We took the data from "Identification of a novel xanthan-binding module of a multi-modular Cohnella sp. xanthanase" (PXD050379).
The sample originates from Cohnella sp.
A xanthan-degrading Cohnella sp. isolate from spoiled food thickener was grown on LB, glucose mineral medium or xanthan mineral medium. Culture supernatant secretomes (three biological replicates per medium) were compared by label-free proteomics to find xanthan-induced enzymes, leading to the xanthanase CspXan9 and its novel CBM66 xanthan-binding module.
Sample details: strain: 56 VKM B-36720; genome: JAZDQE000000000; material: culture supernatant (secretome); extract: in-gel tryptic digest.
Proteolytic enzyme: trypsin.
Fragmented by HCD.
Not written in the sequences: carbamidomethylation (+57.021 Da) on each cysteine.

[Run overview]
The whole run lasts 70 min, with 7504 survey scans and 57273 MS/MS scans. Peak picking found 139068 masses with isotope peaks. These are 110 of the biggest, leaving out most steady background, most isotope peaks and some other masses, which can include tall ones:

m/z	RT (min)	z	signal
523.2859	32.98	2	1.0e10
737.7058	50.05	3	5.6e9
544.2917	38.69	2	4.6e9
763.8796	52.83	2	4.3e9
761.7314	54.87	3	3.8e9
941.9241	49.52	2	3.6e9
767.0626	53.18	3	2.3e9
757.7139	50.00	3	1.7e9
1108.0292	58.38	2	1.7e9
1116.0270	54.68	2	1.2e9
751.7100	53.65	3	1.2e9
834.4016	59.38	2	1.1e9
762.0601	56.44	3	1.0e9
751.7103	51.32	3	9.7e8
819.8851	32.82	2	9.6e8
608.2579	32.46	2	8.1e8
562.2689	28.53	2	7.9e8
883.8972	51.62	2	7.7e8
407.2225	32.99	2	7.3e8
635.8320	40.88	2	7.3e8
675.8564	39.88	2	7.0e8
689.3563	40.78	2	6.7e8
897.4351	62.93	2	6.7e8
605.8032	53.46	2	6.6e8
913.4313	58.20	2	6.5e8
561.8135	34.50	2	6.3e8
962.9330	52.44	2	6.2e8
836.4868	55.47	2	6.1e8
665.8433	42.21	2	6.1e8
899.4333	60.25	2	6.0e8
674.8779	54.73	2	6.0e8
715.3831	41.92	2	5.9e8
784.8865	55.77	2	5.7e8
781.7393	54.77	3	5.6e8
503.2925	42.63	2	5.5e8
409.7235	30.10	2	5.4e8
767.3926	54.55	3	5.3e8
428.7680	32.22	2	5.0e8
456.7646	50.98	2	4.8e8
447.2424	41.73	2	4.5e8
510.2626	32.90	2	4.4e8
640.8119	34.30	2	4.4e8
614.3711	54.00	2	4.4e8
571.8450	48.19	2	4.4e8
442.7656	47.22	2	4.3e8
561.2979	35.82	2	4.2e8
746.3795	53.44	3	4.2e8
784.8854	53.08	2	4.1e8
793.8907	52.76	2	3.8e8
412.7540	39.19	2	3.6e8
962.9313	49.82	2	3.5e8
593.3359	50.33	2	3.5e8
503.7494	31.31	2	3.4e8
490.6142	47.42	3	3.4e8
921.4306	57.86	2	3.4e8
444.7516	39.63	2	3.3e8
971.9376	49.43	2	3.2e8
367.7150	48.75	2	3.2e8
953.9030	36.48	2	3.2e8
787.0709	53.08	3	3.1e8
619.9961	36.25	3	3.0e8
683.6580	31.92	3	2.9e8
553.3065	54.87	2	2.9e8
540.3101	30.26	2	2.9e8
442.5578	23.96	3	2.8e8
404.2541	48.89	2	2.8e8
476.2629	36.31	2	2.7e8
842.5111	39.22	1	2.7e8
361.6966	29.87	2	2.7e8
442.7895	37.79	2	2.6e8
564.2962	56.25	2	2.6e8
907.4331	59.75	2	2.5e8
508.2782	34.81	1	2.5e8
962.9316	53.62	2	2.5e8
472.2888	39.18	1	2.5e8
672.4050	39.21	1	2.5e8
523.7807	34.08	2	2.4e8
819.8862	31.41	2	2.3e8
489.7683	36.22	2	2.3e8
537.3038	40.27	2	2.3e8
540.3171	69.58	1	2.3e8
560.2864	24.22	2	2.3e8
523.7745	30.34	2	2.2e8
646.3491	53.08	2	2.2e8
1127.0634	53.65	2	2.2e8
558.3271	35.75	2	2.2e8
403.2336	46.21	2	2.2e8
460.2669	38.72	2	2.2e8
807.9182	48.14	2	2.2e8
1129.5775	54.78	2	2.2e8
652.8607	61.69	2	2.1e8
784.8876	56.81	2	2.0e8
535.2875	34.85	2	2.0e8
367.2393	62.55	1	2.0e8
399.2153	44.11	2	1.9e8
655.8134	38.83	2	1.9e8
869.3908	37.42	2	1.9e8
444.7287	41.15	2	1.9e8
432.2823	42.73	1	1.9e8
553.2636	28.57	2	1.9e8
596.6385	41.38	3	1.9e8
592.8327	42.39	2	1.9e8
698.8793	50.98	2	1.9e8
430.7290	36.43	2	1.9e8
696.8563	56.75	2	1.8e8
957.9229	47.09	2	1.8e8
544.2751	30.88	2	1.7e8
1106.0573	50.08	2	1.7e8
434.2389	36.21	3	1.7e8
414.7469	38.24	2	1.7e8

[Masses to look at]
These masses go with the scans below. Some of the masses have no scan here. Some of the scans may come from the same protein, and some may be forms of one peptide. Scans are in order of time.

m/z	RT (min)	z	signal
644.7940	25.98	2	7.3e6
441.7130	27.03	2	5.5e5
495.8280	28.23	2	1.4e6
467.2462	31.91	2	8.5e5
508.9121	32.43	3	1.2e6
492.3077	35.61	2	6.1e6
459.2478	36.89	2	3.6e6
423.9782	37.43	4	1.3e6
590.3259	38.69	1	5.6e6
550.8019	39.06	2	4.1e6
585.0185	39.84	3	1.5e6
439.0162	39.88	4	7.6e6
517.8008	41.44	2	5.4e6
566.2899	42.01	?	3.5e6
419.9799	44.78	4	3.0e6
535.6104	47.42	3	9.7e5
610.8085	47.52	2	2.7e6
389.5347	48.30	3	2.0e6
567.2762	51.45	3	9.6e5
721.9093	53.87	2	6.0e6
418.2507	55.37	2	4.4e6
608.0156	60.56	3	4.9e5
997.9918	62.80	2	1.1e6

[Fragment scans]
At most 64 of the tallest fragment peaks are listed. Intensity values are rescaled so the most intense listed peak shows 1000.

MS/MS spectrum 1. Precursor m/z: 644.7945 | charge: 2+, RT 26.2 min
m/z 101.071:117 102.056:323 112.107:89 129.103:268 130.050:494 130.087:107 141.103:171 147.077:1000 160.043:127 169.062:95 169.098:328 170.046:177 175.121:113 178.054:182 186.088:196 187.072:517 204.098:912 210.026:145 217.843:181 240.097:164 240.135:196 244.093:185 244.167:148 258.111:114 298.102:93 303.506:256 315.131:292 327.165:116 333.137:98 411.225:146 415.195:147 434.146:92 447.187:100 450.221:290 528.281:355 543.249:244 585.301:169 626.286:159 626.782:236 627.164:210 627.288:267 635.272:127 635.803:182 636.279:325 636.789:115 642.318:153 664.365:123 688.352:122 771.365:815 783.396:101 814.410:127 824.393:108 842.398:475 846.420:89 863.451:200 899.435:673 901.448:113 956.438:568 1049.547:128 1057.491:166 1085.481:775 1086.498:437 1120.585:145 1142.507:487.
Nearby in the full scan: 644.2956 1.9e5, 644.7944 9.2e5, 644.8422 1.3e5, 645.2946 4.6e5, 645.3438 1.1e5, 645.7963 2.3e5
Proposed peptide: REELGGEANEGQ
Assignment confidence: 0.99
Peak annotations: [(147.077, "y1"), (204.098, "y2"), (771.365, "b7"), (1085.481, "b10"), (956.438, "b9"), (187.072, "y2-NH3"), (130.050, "y1-NH3"), (1142.507, "b11"), (842.398, "b8"), (528.281, "b4"), (636.279, "parent-NH3++"), (102.056, "immonium E"), (315.131, "y3-H2O"), (543.249, "b10++"), (186.088, "y2-H2O"), (244.093, "NE internal"), (585.301, "b5"), (1057.491, "a10"), (240.097, "GEA-H2O internal"), (642.318, "b6"), (415.195, "b3"), (814.410, "a8"), (101.071, "immonium Q"), (258.111, "GEA internal"), (824.393, "b8-H2O"), (447.187, "y4"), (333.137, "y3")]

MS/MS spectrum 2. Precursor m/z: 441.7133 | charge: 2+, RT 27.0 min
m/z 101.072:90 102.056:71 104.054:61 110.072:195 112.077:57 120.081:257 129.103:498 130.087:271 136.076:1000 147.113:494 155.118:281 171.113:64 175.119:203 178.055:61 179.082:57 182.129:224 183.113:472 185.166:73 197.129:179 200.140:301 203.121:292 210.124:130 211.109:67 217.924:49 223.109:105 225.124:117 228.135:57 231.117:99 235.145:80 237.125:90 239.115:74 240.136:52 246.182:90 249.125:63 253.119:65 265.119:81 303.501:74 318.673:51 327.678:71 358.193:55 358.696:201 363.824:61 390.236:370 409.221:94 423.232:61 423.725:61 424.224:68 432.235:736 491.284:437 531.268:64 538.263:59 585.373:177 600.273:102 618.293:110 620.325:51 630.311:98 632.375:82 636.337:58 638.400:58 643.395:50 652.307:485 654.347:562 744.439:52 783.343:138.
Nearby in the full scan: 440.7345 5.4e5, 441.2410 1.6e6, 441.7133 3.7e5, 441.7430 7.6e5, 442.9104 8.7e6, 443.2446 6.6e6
Proposed peptide: VMNEYAR
Assignment confidence: 0.98
Peak annotations: [(136.076, "immonium Y"), (652.307, "y5"), (203.121, "a2"), (175.119, "y1"), (783.343, "y6"), (231.117, "b2"), (409.221, "y3"), (102.056, "immonium E"), (104.054, "immonium M"), (538.263, "y4")]

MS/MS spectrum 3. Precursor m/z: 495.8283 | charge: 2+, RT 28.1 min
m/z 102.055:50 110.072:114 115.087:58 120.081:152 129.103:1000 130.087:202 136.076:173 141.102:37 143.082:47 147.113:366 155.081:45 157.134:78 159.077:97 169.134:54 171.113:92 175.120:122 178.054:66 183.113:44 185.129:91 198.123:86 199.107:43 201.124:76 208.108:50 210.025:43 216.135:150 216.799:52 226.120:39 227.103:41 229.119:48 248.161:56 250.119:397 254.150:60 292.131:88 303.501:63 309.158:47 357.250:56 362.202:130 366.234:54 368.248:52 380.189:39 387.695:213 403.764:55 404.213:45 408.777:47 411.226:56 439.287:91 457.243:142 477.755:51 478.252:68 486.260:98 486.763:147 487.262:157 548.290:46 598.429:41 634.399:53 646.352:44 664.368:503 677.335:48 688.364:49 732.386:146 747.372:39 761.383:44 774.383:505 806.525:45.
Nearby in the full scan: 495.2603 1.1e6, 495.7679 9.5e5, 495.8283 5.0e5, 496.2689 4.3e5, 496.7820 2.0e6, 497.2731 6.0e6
Proposed peptide: LAAHKLPIK
Assignment confidence: 0.99
Peak annotations: [(129.103, "y1-H2O"), (147.113, "y1"), (130.087, "y1-NH3"), (110.072, "immonium H"), (439.287, "y8++"), (185.129, "b2"), (157.134, "a2"), (357.250, "y3"), (403.764, "y7++"), (366.234, "b7++"), (634.399, "b6"), (368.248, "y6++"), (806.525, "y7"), (598.429, "y5")]

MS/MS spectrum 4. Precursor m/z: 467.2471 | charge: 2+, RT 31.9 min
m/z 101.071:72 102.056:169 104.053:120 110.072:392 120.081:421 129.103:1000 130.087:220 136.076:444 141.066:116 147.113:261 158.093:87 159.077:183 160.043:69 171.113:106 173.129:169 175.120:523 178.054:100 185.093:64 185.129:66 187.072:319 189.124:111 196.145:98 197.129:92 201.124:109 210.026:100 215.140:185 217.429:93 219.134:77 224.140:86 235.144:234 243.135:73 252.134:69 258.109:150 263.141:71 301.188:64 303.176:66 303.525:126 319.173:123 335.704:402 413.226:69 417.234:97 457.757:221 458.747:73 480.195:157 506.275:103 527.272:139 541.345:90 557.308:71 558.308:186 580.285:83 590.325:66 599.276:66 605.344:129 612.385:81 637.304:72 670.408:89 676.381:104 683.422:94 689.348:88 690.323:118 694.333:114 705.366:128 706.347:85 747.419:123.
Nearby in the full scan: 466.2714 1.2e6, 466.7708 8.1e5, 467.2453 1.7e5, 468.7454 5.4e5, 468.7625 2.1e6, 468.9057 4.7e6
Proposed peptide: GEAAVM(ox)IAR
Assignment confidence: 0.98
Peak annotations: [(175.120, "y1"), (187.072, "b2"), (159.077, "a2"), (102.056, "immonium E"), (258.109, "b3"), (605.344, "y5"), (747.419, "y7"), (104.053, "immonium M"), (676.381, "y6"), (506.275, "y4"), (683.422, "y7-CH4SO"), (541.345, "y5-CH4SO"), (158.093, "y1-NH3"), (612.385, "y6-CH4SO"), (303.176, "y5++")]

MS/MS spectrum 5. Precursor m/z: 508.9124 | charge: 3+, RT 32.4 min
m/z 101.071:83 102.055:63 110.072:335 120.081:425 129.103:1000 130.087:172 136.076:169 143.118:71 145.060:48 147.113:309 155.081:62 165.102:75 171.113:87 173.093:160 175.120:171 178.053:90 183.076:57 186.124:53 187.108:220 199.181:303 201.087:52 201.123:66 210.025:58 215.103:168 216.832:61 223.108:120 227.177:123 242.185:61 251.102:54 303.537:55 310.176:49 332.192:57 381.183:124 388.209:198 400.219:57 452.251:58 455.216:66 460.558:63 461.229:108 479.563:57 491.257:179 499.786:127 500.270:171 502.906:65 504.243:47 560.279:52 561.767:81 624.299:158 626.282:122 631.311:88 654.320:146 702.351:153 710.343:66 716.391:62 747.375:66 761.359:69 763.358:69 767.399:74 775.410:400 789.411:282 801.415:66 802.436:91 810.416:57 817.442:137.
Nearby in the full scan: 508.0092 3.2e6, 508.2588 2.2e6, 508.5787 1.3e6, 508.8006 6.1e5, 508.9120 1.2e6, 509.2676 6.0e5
Proposed peptide: SGKEDVFHYEGGAK via the M+1 peak
Assignment confidence: 0.99
Peak annotations: [(129.103, "y1-H2O"), (120.081, "immonium F"), (110.072, "immonium H"), (147.113, "y1"), (130.087, "y1-NH3"), (136.076, "immonium Y"), (624.299, "y6"), (381.183, "y7++"), (626.282, "y11++"), (461.229, "y5"), (561.767, "y10++"), (761.359, "y7"), (763.358, "b7"), (710.343, "y13-NH3++"), (201.123, "y2-NH3"), (502.906, "parent-NH3+++"), (460.558, "y12+++"), (102.055, "immonium E"), (332.192, "y4"), (479.563, "y13+++"), (145.060, "b2"), (504.243, "y9++")]

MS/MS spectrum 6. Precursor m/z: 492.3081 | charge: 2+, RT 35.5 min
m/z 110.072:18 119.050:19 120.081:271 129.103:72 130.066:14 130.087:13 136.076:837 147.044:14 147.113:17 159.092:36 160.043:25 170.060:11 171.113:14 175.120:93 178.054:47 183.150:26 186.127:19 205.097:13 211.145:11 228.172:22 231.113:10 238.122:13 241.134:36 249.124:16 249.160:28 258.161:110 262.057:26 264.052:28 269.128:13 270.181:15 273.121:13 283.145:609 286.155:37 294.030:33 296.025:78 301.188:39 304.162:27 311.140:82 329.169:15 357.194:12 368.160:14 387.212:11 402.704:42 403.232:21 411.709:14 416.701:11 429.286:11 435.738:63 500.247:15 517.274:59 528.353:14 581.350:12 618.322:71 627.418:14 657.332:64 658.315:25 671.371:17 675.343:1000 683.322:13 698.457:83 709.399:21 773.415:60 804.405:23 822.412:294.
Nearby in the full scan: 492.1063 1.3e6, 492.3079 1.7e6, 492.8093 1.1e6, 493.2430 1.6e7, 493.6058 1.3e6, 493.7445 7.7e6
Proposed peptide: WVAVVKPGK
Assignment confidence: 0.90
Peak annotations: [(258.161, "a2"), (698.457, "y7"), (129.103, "y1-H2O"), (301.188, "y3"), (286.155, "b2"), (159.092, "immonium W"), (147.113, "y1"), (528.353, "y5"), (627.418, "y6"), (130.087, "y1-NH3"), (357.194, "b3"), (429.286, "y4")]

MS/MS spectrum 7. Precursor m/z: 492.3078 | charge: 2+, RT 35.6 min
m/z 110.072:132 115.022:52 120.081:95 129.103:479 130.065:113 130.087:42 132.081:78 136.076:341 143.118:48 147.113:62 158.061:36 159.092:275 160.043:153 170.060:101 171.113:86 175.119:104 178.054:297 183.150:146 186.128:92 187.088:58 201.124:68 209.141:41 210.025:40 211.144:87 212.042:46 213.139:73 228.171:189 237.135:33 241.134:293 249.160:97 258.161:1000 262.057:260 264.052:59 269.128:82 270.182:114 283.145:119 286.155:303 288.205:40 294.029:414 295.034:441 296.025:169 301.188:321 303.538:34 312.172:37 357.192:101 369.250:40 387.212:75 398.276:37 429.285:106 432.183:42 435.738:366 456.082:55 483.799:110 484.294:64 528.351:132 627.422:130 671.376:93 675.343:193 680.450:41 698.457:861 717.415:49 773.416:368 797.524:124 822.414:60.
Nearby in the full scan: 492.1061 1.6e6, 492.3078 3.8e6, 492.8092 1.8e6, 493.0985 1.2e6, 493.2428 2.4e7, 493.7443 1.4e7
Same precursor as scan 6 and at about the same time. The peaks in common include that scan's b2, b3, y1, y3, y4, y5, y6 and y7.
Proposed peptide: WVAVVKPGK
Assignment confidence: 0.99
Peak annotations: [(258.161, "a2"), (698.457, "y7"), (129.103, "y1-H2O"), (301.188, "y3"), (286.155, "b2"), (159.092, "immonium W"), (528.351, "y5"), (627.422, "y6"), (797.524, "y8"), (270.182, "VAV internal"), (429.285, "y4"), (357.192, "b3"), (147.113, "y1"), (130.087, "y1-NH3"), (369.250, "VAVV internal"), (398.276, "AVVK internal")]

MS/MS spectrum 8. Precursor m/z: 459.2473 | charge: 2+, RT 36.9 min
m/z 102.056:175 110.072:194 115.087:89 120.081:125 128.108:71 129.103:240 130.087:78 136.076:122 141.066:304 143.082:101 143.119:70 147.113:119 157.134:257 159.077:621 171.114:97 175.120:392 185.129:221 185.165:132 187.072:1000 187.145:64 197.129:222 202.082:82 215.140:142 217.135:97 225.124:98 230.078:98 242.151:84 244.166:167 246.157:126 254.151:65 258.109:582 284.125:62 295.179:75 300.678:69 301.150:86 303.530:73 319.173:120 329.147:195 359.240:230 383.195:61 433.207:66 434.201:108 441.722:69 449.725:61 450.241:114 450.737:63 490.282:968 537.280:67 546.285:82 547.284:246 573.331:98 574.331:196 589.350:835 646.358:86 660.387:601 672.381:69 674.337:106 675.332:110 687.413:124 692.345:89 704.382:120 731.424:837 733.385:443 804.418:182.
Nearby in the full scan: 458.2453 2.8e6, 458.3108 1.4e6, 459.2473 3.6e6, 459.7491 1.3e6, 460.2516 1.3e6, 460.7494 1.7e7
Relative to scan 4, the neutral mass is about 16.00 Da lighter. Recurring here: that scan's b2, b3 and y1. Moved by the same mass, divided by the ion's charge: that scan's y4 to 490.282, y5 to 589.350, y5++ to 295.179, y6 to 660.387, y7 to 731.424.
Proposed peptide: GEAAVMIAR
Assignment confidence: 0.99
Peak annotations: [(187.072, "b2"), (490.282, "y4"), (731.424, "y7"), (589.350, "y5"), (159.077, "a2"), (660.387, "y6"), (258.109, "b3"), (175.120, "y1"), (157.134, "IA-CO internal"), (359.240, "y3"), (185.129, "IA internal"), (329.147, "b4"), (102.056, "immonium E"), (246.157, "y2"), (450.241, "parent-H2O++"), (143.082, "AA internal"), (171.114, "AV internal"), (115.087, "AA-CO internal"), (301.150, "a4"), (242.151, "AAV internal"), (295.179, "y5++"), (143.119, "AV-CO internal"), (450.737, "parent-NH3++")]

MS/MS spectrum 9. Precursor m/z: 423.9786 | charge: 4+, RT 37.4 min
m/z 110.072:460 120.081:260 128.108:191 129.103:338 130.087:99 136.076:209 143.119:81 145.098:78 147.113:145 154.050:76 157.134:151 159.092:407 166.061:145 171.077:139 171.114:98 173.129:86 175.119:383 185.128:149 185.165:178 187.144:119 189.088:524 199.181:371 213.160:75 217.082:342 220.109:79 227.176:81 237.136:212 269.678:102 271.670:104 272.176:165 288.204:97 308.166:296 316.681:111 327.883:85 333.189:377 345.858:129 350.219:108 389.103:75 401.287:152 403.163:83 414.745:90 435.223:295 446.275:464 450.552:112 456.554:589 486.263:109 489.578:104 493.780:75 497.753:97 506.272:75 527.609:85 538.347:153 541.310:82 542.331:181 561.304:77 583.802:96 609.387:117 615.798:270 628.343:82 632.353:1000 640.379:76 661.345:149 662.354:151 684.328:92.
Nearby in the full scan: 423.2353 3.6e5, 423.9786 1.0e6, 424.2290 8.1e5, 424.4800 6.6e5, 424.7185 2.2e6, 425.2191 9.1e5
Proposed peptide: LLVHGSDGASM(ox)AHLLR
Assignment confidence: 0.99
Peak annotations: [(456.554, "y13+++"), (110.072, "immonium H"), (175.119, "y1"), (199.181, "a2"), (615.798, "y12++"), (538.347, "y4"), (401.287, "y3"), (609.387, "y5"), (486.263, "y9++"), (350.219, "LVH internal"), (489.578, "y14+++"), (269.678, "y4++"), (288.204, "y2"), (583.802, "y12-CH4SO++"), (684.328, "y13++"), (227.176, "b2")]

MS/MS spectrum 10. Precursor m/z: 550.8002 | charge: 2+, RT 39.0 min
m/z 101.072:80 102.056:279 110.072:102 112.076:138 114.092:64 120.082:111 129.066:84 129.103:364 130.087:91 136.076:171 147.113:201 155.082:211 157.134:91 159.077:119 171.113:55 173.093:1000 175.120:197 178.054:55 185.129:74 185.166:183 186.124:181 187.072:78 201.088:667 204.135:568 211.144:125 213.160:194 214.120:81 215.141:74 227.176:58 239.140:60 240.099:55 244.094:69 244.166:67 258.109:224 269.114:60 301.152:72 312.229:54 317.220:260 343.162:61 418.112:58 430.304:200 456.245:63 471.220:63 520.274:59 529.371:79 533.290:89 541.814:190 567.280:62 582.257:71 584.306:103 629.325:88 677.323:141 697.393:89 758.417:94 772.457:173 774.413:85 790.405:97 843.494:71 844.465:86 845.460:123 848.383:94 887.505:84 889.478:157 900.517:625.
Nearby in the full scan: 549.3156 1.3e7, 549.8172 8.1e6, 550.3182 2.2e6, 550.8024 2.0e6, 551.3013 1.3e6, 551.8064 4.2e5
Proposed peptide: AEGADQVLIGK
Assignment confidence: 0.90
Peak annotations: [(173.093, "a2"), (201.088, "b2"), (900.517, "y9"), (204.135, "y2"), (129.103, "y1-H2O"), (102.056, "immonium E"), (317.220, "y3"), (258.109, "b3"), (147.113, "y1"), (430.304, "y4"), (213.160, "VL internal"), (185.166, "VL-CO internal"), (186.124, "y2-H2O"), (772.457, "y7"), (159.077, "EG-CO internal"), (130.087, "y1-NH3"), (129.066, "GA internal"), (101.072, "immonium Q"), (529.371, "y5"), (187.072, "EG internal"), (843.494, "y8"), (244.094, "DQ internal"), (456.245, "DQVL internal"), (343.162, "DQV internal"), (227.176, "LI internal"), (171.113, "IG internal"), (240.099, "b3-H2O")]

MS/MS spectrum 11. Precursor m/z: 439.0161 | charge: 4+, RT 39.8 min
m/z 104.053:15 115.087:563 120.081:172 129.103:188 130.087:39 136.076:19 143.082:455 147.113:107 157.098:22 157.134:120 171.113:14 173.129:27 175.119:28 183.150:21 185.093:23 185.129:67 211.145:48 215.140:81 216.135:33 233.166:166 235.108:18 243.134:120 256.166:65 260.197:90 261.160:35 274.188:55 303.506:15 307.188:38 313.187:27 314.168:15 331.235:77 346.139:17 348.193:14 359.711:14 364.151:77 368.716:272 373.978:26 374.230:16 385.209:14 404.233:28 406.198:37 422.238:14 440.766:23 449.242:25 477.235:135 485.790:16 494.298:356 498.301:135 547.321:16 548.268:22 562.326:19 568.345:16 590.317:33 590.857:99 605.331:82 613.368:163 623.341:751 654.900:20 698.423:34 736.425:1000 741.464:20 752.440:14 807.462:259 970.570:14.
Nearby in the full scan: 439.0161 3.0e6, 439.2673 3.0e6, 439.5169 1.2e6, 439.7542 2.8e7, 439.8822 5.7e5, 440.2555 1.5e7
Proposed peptide: IFPSKPITQKPLEVR
Assignment confidence: 0.99
Peak annotations: [(120.081, "immonium F"), (233.166, "a2"), (613.368, "y5"), (498.301, "y13+++"), (590.857, "y10++"), (274.188, "y2"), (307.188, "y5++"), (261.160, "b2"), (698.423, "y12++"), (175.119, "y1"), (373.978, "y13++++"), (654.900, "y11++"), (741.464, "y6"), (562.326, "b10-NH3++"), (547.321, "y14+++"), (374.230, "y13++++ isotope"), (485.790, "y8++"), (970.570, "y8")]
Probably co-isolated: AAIEYAIK, 2+, precursor 439.75. Ions: b2 143.082, y1 147.113, b3 256.166, y2 260.197, y3 331.235, b4 385.209, y4 494.298, y5 623.341, y6 736.425, y7 807.462

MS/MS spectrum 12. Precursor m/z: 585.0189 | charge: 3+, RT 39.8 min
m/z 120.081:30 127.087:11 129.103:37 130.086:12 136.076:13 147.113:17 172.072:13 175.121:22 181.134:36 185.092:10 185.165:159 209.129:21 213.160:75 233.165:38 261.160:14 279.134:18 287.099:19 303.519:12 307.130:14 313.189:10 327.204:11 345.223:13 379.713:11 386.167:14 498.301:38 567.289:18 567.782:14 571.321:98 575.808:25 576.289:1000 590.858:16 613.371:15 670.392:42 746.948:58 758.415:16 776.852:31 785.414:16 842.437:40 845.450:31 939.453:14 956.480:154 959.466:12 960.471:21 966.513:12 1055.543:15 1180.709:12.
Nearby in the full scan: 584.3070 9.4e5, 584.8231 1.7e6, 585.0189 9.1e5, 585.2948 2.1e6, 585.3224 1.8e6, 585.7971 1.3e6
Same neutral mass as scan 11, at another charge and at about the same time. The peaks in common include scan 11's b2, y1, y5 and y10++.
Proposed peptide: IFPSKPITQKPLEVR
Assignment confidence: 0.90
Peak annotations: [(746.948, "y13++"), (670.392, "b6"), (498.301, "y4-H2O"), (233.165, "a2"), (120.081, "immonium F"), (175.121, "y1"), (590.858, "y10++"), (613.371, "y5"), (261.160, "b2"), (1180.709, "y10")]

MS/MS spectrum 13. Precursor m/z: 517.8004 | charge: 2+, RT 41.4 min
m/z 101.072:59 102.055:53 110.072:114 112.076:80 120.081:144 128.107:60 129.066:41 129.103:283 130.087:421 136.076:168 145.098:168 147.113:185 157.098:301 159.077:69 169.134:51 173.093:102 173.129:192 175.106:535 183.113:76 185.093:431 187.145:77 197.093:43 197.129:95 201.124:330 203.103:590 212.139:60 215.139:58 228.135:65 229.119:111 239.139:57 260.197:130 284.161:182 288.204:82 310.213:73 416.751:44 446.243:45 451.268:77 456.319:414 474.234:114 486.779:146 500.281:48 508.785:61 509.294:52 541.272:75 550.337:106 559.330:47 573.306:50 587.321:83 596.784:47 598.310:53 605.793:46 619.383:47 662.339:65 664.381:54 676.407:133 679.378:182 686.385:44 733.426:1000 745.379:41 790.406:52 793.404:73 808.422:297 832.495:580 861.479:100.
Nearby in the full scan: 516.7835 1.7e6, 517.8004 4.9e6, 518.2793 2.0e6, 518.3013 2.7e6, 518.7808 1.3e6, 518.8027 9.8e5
Proposed peptide: TTVGGYPVIK
Assignment confidence: 0.99
Peak annotations: [(733.426, "y7"), (203.103, "b2"), (832.495, "y8"), (175.106, "a2"), (185.093, "b2-H2O"), (130.087, "y1-NH3"), (456.319, "y4"), (201.124, "TV internal"), (157.098, "VG internal"), (129.103, "y1-H2O"), (173.129, "TV-CO internal"), (147.113, "y1"), (284.161, "b3-H2O"), (136.076, "immonium Y"), (676.407, "y6"), (260.197, "y2"), (197.129, "PV internal"), (183.113, "TV-H2O internal"), (310.213, "PVI internal"), (169.134, "PV-CO internal"), (619.383, "y5"), (416.751, "y8++")]

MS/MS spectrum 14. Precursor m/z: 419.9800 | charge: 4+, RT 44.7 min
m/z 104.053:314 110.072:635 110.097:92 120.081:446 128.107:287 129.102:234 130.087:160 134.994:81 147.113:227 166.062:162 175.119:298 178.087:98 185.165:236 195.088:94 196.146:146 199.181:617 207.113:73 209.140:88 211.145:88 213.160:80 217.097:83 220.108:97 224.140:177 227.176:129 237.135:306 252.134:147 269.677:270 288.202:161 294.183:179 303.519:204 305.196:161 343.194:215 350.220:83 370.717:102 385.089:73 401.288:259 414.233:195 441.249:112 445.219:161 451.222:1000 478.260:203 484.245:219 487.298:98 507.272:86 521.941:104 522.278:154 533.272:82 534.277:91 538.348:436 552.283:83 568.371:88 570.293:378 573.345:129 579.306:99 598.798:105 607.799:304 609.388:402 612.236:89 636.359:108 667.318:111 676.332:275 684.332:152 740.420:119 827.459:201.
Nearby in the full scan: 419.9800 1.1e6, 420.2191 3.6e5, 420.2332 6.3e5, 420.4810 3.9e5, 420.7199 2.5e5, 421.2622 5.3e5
Compared with scan 9, this peptide measures about 15.99 Da lighter. Shared peaks include scan 9's b2, y1, y2, y3, y4, y4++ and y5. Shifted by that mass, divided by the ion's charge: that scan's y9++ to 478.260, y12++ to 607.799, y13++ to 676.332, y13+++ to 451.222, y14+++ to 484.245.
Proposed peptide: LLVHGSDGASMAHLLR
Assignment confidence: 0.99
Peak annotations: [(451.222, "y13+++"), (110.072, "immonium H"), (199.181, "a2"), (538.348, "y4"), (609.388, "y5"), (570.293, "y11-H2O++"), (104.053, "immonium M"), (237.135, "VH internal"), (607.799, "y12++"), (175.119, "y1"), (676.332, "y13++"), (269.677, "y4++"), (401.288, "y3"), (185.165, "LV-CO internal"), (484.245, "y14+++"), (478.260, "y9++"), (827.459, "y7"), (414.233, "y7++"), (305.196, "y5++"), (288.202, "y2"), (522.278, "y15+++ isotope"), (227.176, "b2"), (740.420, "y6"), (667.318, "y13-H2O++"), (598.798, "y12-H2O++"), (521.941, "y15+++"), (370.717, "y6++"), (195.088, "HG internal"), (209.140, "VH-CO internal"), (350.220, "LVH internal"), (213.160, "LV internal")]

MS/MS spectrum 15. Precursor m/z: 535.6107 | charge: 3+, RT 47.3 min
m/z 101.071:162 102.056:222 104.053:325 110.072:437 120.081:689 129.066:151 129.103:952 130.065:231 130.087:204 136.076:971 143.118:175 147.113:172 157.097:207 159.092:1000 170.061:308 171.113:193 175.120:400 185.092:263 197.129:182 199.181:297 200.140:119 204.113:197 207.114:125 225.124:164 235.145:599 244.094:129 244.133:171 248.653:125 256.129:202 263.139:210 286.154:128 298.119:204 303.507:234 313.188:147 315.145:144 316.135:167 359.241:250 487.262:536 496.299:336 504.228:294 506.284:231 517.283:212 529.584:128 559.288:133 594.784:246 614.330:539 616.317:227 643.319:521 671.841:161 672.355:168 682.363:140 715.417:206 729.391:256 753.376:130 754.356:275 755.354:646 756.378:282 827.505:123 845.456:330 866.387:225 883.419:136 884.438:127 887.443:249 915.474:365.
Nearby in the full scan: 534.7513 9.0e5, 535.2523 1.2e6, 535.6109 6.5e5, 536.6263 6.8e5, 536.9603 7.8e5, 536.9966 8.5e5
Proposed peptide: VYDPSKWLEPSQR
Assignment confidence: 0.99
Peak annotations: [(159.092, "immonium W"), (136.076, "immonium Y"), (235.145, "a2"), (614.330, "y10++"), (487.262, "y4"), (643.319, "b11-NH3++"), (175.120, "y1"), (915.474, "y7"), (729.391, "y6"), (616.317, "y5"), (102.056, "immonium E"), (263.139, "b2"), (244.133, "y4++"), (101.071, "immonium Q"), (671.841, "y11++"), (313.188, "PSK internal"), (753.376, "y12++"), (286.154, "y2-NH3")]

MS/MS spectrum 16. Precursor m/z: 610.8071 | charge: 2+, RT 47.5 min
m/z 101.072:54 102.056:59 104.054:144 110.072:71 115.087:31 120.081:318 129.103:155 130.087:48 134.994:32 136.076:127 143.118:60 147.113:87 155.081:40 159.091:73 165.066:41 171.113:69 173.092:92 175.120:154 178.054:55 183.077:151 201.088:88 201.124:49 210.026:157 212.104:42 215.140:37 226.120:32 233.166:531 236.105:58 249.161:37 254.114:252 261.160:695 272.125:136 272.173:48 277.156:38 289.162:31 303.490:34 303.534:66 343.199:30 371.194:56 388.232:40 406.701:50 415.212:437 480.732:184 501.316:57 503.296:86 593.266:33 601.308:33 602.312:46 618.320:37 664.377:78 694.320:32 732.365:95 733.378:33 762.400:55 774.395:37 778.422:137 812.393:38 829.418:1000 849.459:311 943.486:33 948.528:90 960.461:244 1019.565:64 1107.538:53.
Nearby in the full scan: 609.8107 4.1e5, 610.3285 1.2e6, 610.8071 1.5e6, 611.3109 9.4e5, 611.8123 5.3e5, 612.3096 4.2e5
Proposed peptide: LFMPNDNLTR
Assignment confidence: 0.90
Peak annotations: [(829.418, "y7"), (261.160, "b2"), (233.166, "a2"), (415.212, "y7++"), (120.081, "immonium F"), (960.461, "y8"), (480.732, "y8++"), (175.120, "y1"), (104.054, "immonium M"), (732.365, "y6"), (503.296, "y4"), (1107.538, "y9"), (406.701, "y7-NH3++"), (212.104, "PN internal"), (812.393, "y7-NH3"), (618.320, "y5"), (215.140, "LT internal")]

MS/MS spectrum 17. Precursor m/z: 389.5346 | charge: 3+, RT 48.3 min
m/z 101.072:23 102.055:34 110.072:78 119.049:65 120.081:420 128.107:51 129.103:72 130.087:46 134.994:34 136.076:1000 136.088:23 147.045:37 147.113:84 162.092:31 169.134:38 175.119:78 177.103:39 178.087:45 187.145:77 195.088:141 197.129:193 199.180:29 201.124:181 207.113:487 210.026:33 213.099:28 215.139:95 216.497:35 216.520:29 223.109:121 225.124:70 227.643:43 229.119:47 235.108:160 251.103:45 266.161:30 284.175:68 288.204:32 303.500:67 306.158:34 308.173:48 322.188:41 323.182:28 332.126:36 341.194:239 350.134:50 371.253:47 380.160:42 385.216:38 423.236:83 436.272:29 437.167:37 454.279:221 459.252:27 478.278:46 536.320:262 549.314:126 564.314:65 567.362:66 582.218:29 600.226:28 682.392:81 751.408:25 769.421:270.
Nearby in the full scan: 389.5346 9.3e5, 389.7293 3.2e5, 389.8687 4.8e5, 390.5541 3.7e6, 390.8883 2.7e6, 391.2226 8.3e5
Proposed peptide: YSFSDIIGHK
Assignment confidence: 0.99
Peak annotations: [(136.076, "immonium Y"), (207.113, "SF-CO internal"), (120.081, "immonium F"), (769.421, "y7"), (341.194, "y3"), (454.279, "y4"), (201.124, "DI-CO internal"), (235.108, "SF internal"), (195.088, "GH internal"), (223.109, "a2"), (147.113, "y1"), (682.392, "y6"), (110.072, "immonium H"), (129.103, "y1-H2O"), (284.175, "y2"), (567.362, "y5"), (350.134, "FSD internal"), (308.173, "IGH internal"), (229.119, "DI internal"), (130.087, "y1-NH3"), (251.103, "b2"), (227.643, "y4++"), (380.160, "b3-H2O"), (385.216, "y7++"), (437.167, "SFSD internal"), (332.126, "FSD-H2O internal"), (266.161, "y2-H2O"), (582.218, "b5-H2O"), (600.226, "b5"), (323.182, "y3-H2O"), (751.408, "y7-H2O")]

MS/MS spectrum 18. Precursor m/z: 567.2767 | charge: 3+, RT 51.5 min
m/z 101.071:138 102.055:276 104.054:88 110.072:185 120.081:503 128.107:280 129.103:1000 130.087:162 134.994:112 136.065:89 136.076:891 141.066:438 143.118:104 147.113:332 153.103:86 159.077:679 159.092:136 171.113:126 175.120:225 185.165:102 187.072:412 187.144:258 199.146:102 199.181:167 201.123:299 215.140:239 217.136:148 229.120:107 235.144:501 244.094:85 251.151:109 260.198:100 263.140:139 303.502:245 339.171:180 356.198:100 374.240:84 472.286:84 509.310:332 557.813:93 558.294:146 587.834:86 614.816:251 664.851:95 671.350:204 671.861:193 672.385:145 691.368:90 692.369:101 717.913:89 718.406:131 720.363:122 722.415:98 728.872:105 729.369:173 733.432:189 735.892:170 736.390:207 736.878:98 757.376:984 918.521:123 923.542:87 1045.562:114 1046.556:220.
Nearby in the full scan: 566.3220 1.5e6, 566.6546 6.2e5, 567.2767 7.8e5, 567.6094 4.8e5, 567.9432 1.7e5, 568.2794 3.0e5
Proposed peptide: GEGDIFRYEMQNLK
Assignment confidence: 0.99
Peak annotations: [(129.103, "y1-H2O"), (757.376, "y12++"), (136.076, "immonium Y"), (159.077, "a2"), (120.081, "immonium F"), (187.072, "b2"), (147.113, "y1"), (102.055, "immonium E"), (614.816, "y9++"), (671.350, "y10++"), (729.369, "y11++ isotope"), (130.087, "y1-NH3"), (101.071, "immonium Q"), (720.363, "y11-NH3++"), (728.872, "y11++"), (260.198, "y2"), (104.054, "immonium M"), (244.094, "b3"), (374.240, "y3")]

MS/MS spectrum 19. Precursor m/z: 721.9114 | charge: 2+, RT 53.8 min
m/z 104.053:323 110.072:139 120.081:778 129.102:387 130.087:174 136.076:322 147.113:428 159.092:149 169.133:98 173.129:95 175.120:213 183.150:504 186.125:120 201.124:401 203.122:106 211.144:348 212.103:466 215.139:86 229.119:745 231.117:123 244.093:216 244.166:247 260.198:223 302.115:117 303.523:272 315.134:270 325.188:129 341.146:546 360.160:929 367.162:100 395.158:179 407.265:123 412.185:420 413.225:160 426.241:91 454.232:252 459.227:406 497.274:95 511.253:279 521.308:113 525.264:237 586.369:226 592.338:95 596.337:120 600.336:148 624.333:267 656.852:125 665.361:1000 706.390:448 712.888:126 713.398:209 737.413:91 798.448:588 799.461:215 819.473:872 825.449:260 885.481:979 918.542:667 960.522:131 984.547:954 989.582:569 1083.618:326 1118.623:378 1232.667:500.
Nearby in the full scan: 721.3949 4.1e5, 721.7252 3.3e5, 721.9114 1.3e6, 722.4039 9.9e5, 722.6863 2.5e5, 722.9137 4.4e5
Proposed peptide: LPNEAVINANFLK
Assignment confidence: 0.90
Peak annotations: [(665.361, "y12++"), (819.473, "y7"), (120.081, "immonium F"), (918.542, "y8"), (989.582, "y9"), (341.146, "PNE internal"), (183.150, "a2"), (1232.667, "y11"), (212.103, "PN internal"), (706.390, "y6"), (147.113, "y1"), (412.185, "PNEA internal"), (129.102, "y1-H2O"), (1118.623, "y10"), (211.144, "b2"), (511.253, "PNEAV internal"), (624.333, "b6"), (454.232, "b4"), (525.264, "b5"), (260.198, "y2"), (244.093, "NE internal"), (713.398, "parent-NH3++"), (130.087, "y1-NH3"), (325.188, "b3"), (656.852, "y12-NH3++"), (407.265, "y3"), (596.337, "a6"), (521.308, "y4"), (497.274, "a5"), (737.413, "b7")]

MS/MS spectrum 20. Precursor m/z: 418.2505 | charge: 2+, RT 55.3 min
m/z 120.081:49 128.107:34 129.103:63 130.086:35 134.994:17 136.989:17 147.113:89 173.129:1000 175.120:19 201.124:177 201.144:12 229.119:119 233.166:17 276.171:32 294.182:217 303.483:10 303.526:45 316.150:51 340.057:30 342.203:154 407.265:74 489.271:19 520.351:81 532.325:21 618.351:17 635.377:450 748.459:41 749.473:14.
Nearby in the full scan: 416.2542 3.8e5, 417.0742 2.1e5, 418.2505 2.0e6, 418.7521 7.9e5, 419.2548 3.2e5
Proposed peptide: SLDLLFK
Assignment confidence: 0.99
Peak annotations: [(173.129, "a2"), (635.377, "y5"), (294.182, "y2"), (201.124, "b2"), (342.203, "LDL internal"), (229.119, "LD internal"), (147.113, "y1"), (520.351, "y4"), (407.265, "y3"), (129.103, "y1-H2O"), (316.150, "b3"), (120.081, "immonium F"), (748.459, "y6"), (130.086, "y1-NH3"), (276.171, "y2-H2O"), (489.271, "DLLF internal"), (618.351, "y5-NH3")]

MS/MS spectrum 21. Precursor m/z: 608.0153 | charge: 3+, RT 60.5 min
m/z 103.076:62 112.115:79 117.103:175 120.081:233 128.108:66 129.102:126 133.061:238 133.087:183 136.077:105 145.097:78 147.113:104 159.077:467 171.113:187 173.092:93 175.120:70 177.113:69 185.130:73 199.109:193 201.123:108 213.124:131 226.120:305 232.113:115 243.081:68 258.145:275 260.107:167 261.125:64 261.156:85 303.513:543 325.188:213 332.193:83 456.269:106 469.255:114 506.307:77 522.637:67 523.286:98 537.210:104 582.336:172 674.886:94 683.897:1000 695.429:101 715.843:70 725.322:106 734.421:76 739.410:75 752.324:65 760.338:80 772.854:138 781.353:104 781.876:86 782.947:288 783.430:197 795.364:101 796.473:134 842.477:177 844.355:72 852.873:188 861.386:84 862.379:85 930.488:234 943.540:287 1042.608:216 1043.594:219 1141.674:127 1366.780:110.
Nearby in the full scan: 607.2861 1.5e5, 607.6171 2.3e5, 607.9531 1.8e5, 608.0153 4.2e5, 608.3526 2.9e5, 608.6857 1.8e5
Proposed peptide: TGVPTPQVVFTILHAGGK
Assignment confidence: 0.99
Peak annotations: [(683.897, "y13++"), (159.077, "b2"), (782.947, "y15++"), (943.540, "y9"), (258.145, "b3"), (120.081, "immonium F"), (1042.608, "y10"), (325.188, "PQV internal"), (582.336, "y6"), (796.473, "y8"), (1141.674, "y11"), (129.102, "y1-H2O"), (469.255, "y5"), (1366.780, "y13"), (147.113, "y1"), (523.286, "PTPQV internal"), (674.886, "y13-H2O++"), (261.156, "y3"), (332.193, "y4"), (734.421, "y14++")]

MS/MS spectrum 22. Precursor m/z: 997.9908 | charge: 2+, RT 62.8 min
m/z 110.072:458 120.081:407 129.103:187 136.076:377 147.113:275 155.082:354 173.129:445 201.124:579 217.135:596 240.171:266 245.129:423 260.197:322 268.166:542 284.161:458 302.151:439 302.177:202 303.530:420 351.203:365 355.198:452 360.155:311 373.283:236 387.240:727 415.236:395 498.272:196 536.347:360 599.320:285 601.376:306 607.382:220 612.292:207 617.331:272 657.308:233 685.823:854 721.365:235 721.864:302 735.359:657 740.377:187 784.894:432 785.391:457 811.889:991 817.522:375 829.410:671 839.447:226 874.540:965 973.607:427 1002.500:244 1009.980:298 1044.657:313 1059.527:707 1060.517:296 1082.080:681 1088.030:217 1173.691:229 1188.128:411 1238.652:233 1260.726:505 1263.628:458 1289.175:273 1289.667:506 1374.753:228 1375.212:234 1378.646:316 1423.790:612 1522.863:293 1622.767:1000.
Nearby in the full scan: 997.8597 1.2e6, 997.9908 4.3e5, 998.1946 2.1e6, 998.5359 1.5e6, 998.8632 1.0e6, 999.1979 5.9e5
Proposed peptide: TVTAPFDGFGYYTVMGLR
Assignment confidence: 0.90
Peak annotations: [(1622.767, "y14"), (811.889, "y14++"), (1059.527, "y9"), (201.124, "b2"), (1263.628, "y11"), (284.161, "b3-H2O"), (355.198, "b4-H2O"), (173.129, "a2"), (120.081, "immonium F"), (136.076, "immonium Y"), (1378.646, "y12"), (360.155, "PFD internal"), (599.320, "b6-H2O"), (617.331, "b6"), (1002.500, "y8"), (839.447, "y7")]

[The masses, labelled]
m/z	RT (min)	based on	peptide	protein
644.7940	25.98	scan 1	REELGGEANEGQ	rplP
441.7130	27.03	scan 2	VMNEYAR	parE
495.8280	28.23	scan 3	LAAHKLPIK	rplP
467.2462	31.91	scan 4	GEAAVM(ox)IAR	S-layer homology domain-containing protein (A0ABT6TTT8)
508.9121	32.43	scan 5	SGKEDVFHYEGGAK via the M+1 peak	parE
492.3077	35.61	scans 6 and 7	WVAVVKPGK	rplP
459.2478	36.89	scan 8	GEAAVMIAR	S-layer homology domain-containing protein (A0ABT6TTT8)
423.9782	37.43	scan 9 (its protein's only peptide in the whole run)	LLVHGSDGASM(ox)AHLLR	Thiamine-binding protein (A0ABT6THK3) (rests on one peptide)
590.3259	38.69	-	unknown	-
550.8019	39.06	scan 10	AEGADQVLIGK	S-layer homology domain-containing protein (A0ABT6TTT8)
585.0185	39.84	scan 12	IFPSKPITQKPLEVR	rplP
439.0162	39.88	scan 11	IFPSKPITQKPLEVR	rplP
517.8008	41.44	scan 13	TTVGGYPVIK	S-layer homology domain-containing protein (A0ABT6TTT8)
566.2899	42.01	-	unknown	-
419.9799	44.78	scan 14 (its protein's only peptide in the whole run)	LLVHGSDGASMAHLLR	Thiamine-binding protein (A0ABT6THK3) (rests on one peptide)
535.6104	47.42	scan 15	VYDPSKWLEPSQR	S-layer homology domain-containing protein (A0ABT6TTT8)
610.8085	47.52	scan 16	LFMPNDNLTR	S-layer homology domain-containing protein (A0ABT6TTT8)
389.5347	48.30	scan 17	YSFSDIIGHK	S-layer homology domain-containing protein (A0ABT6TTT8)
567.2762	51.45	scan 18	GEGDIFRYEMQNLK	S-layer homology domain-containing protein (A0ABT6TTT8)
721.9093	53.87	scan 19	LPNEAVINANFLK	S-layer homology domain-containing protein (A0ABT6TTT8)
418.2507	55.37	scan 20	SLDLLFK	S-layer homology domain-containing protein (A0ABT6TTT8)
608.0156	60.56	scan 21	TGVPTPQVVFTILHAGGK	parE
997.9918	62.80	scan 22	TVTAPFDGFGYYTVMGLR	S-layer homology domain-containing protein (A0ABT6TTT8)

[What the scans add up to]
- Scans 1, 3, 6, 7, 11 and 12: 4 peptides of Large ribosomal subunit protein uL16 (rplP, A0ABT6T994, Cohnella hashimotonis). These scans cover residues 68-82, 93-101, 120-128 and 134-145 of its 145 residues.
- Scans 2, 5 and 21: 3 peptides of DNA topoisomerase (ATP-hydrolyzing) (parE, A0ABT6TGY6, Cohnella hashimotonis). These scans cover residues 98-115, 232-245 and 313-319 of its 657 residues.
- Scans 4, 8, 10, 13, 15, 16, 17, 18, 19, 20 and 22: 10 peptides of S-layer homology domain-containing protein (KB449_35480, A0ABT6TTT8, Cohnella hashimotonis). These scans cover residues 439-448, 639-645, 758-770, 775-785, 791-804, 983-995, 1037-1064 and 1154-1172 of its 1259 residues.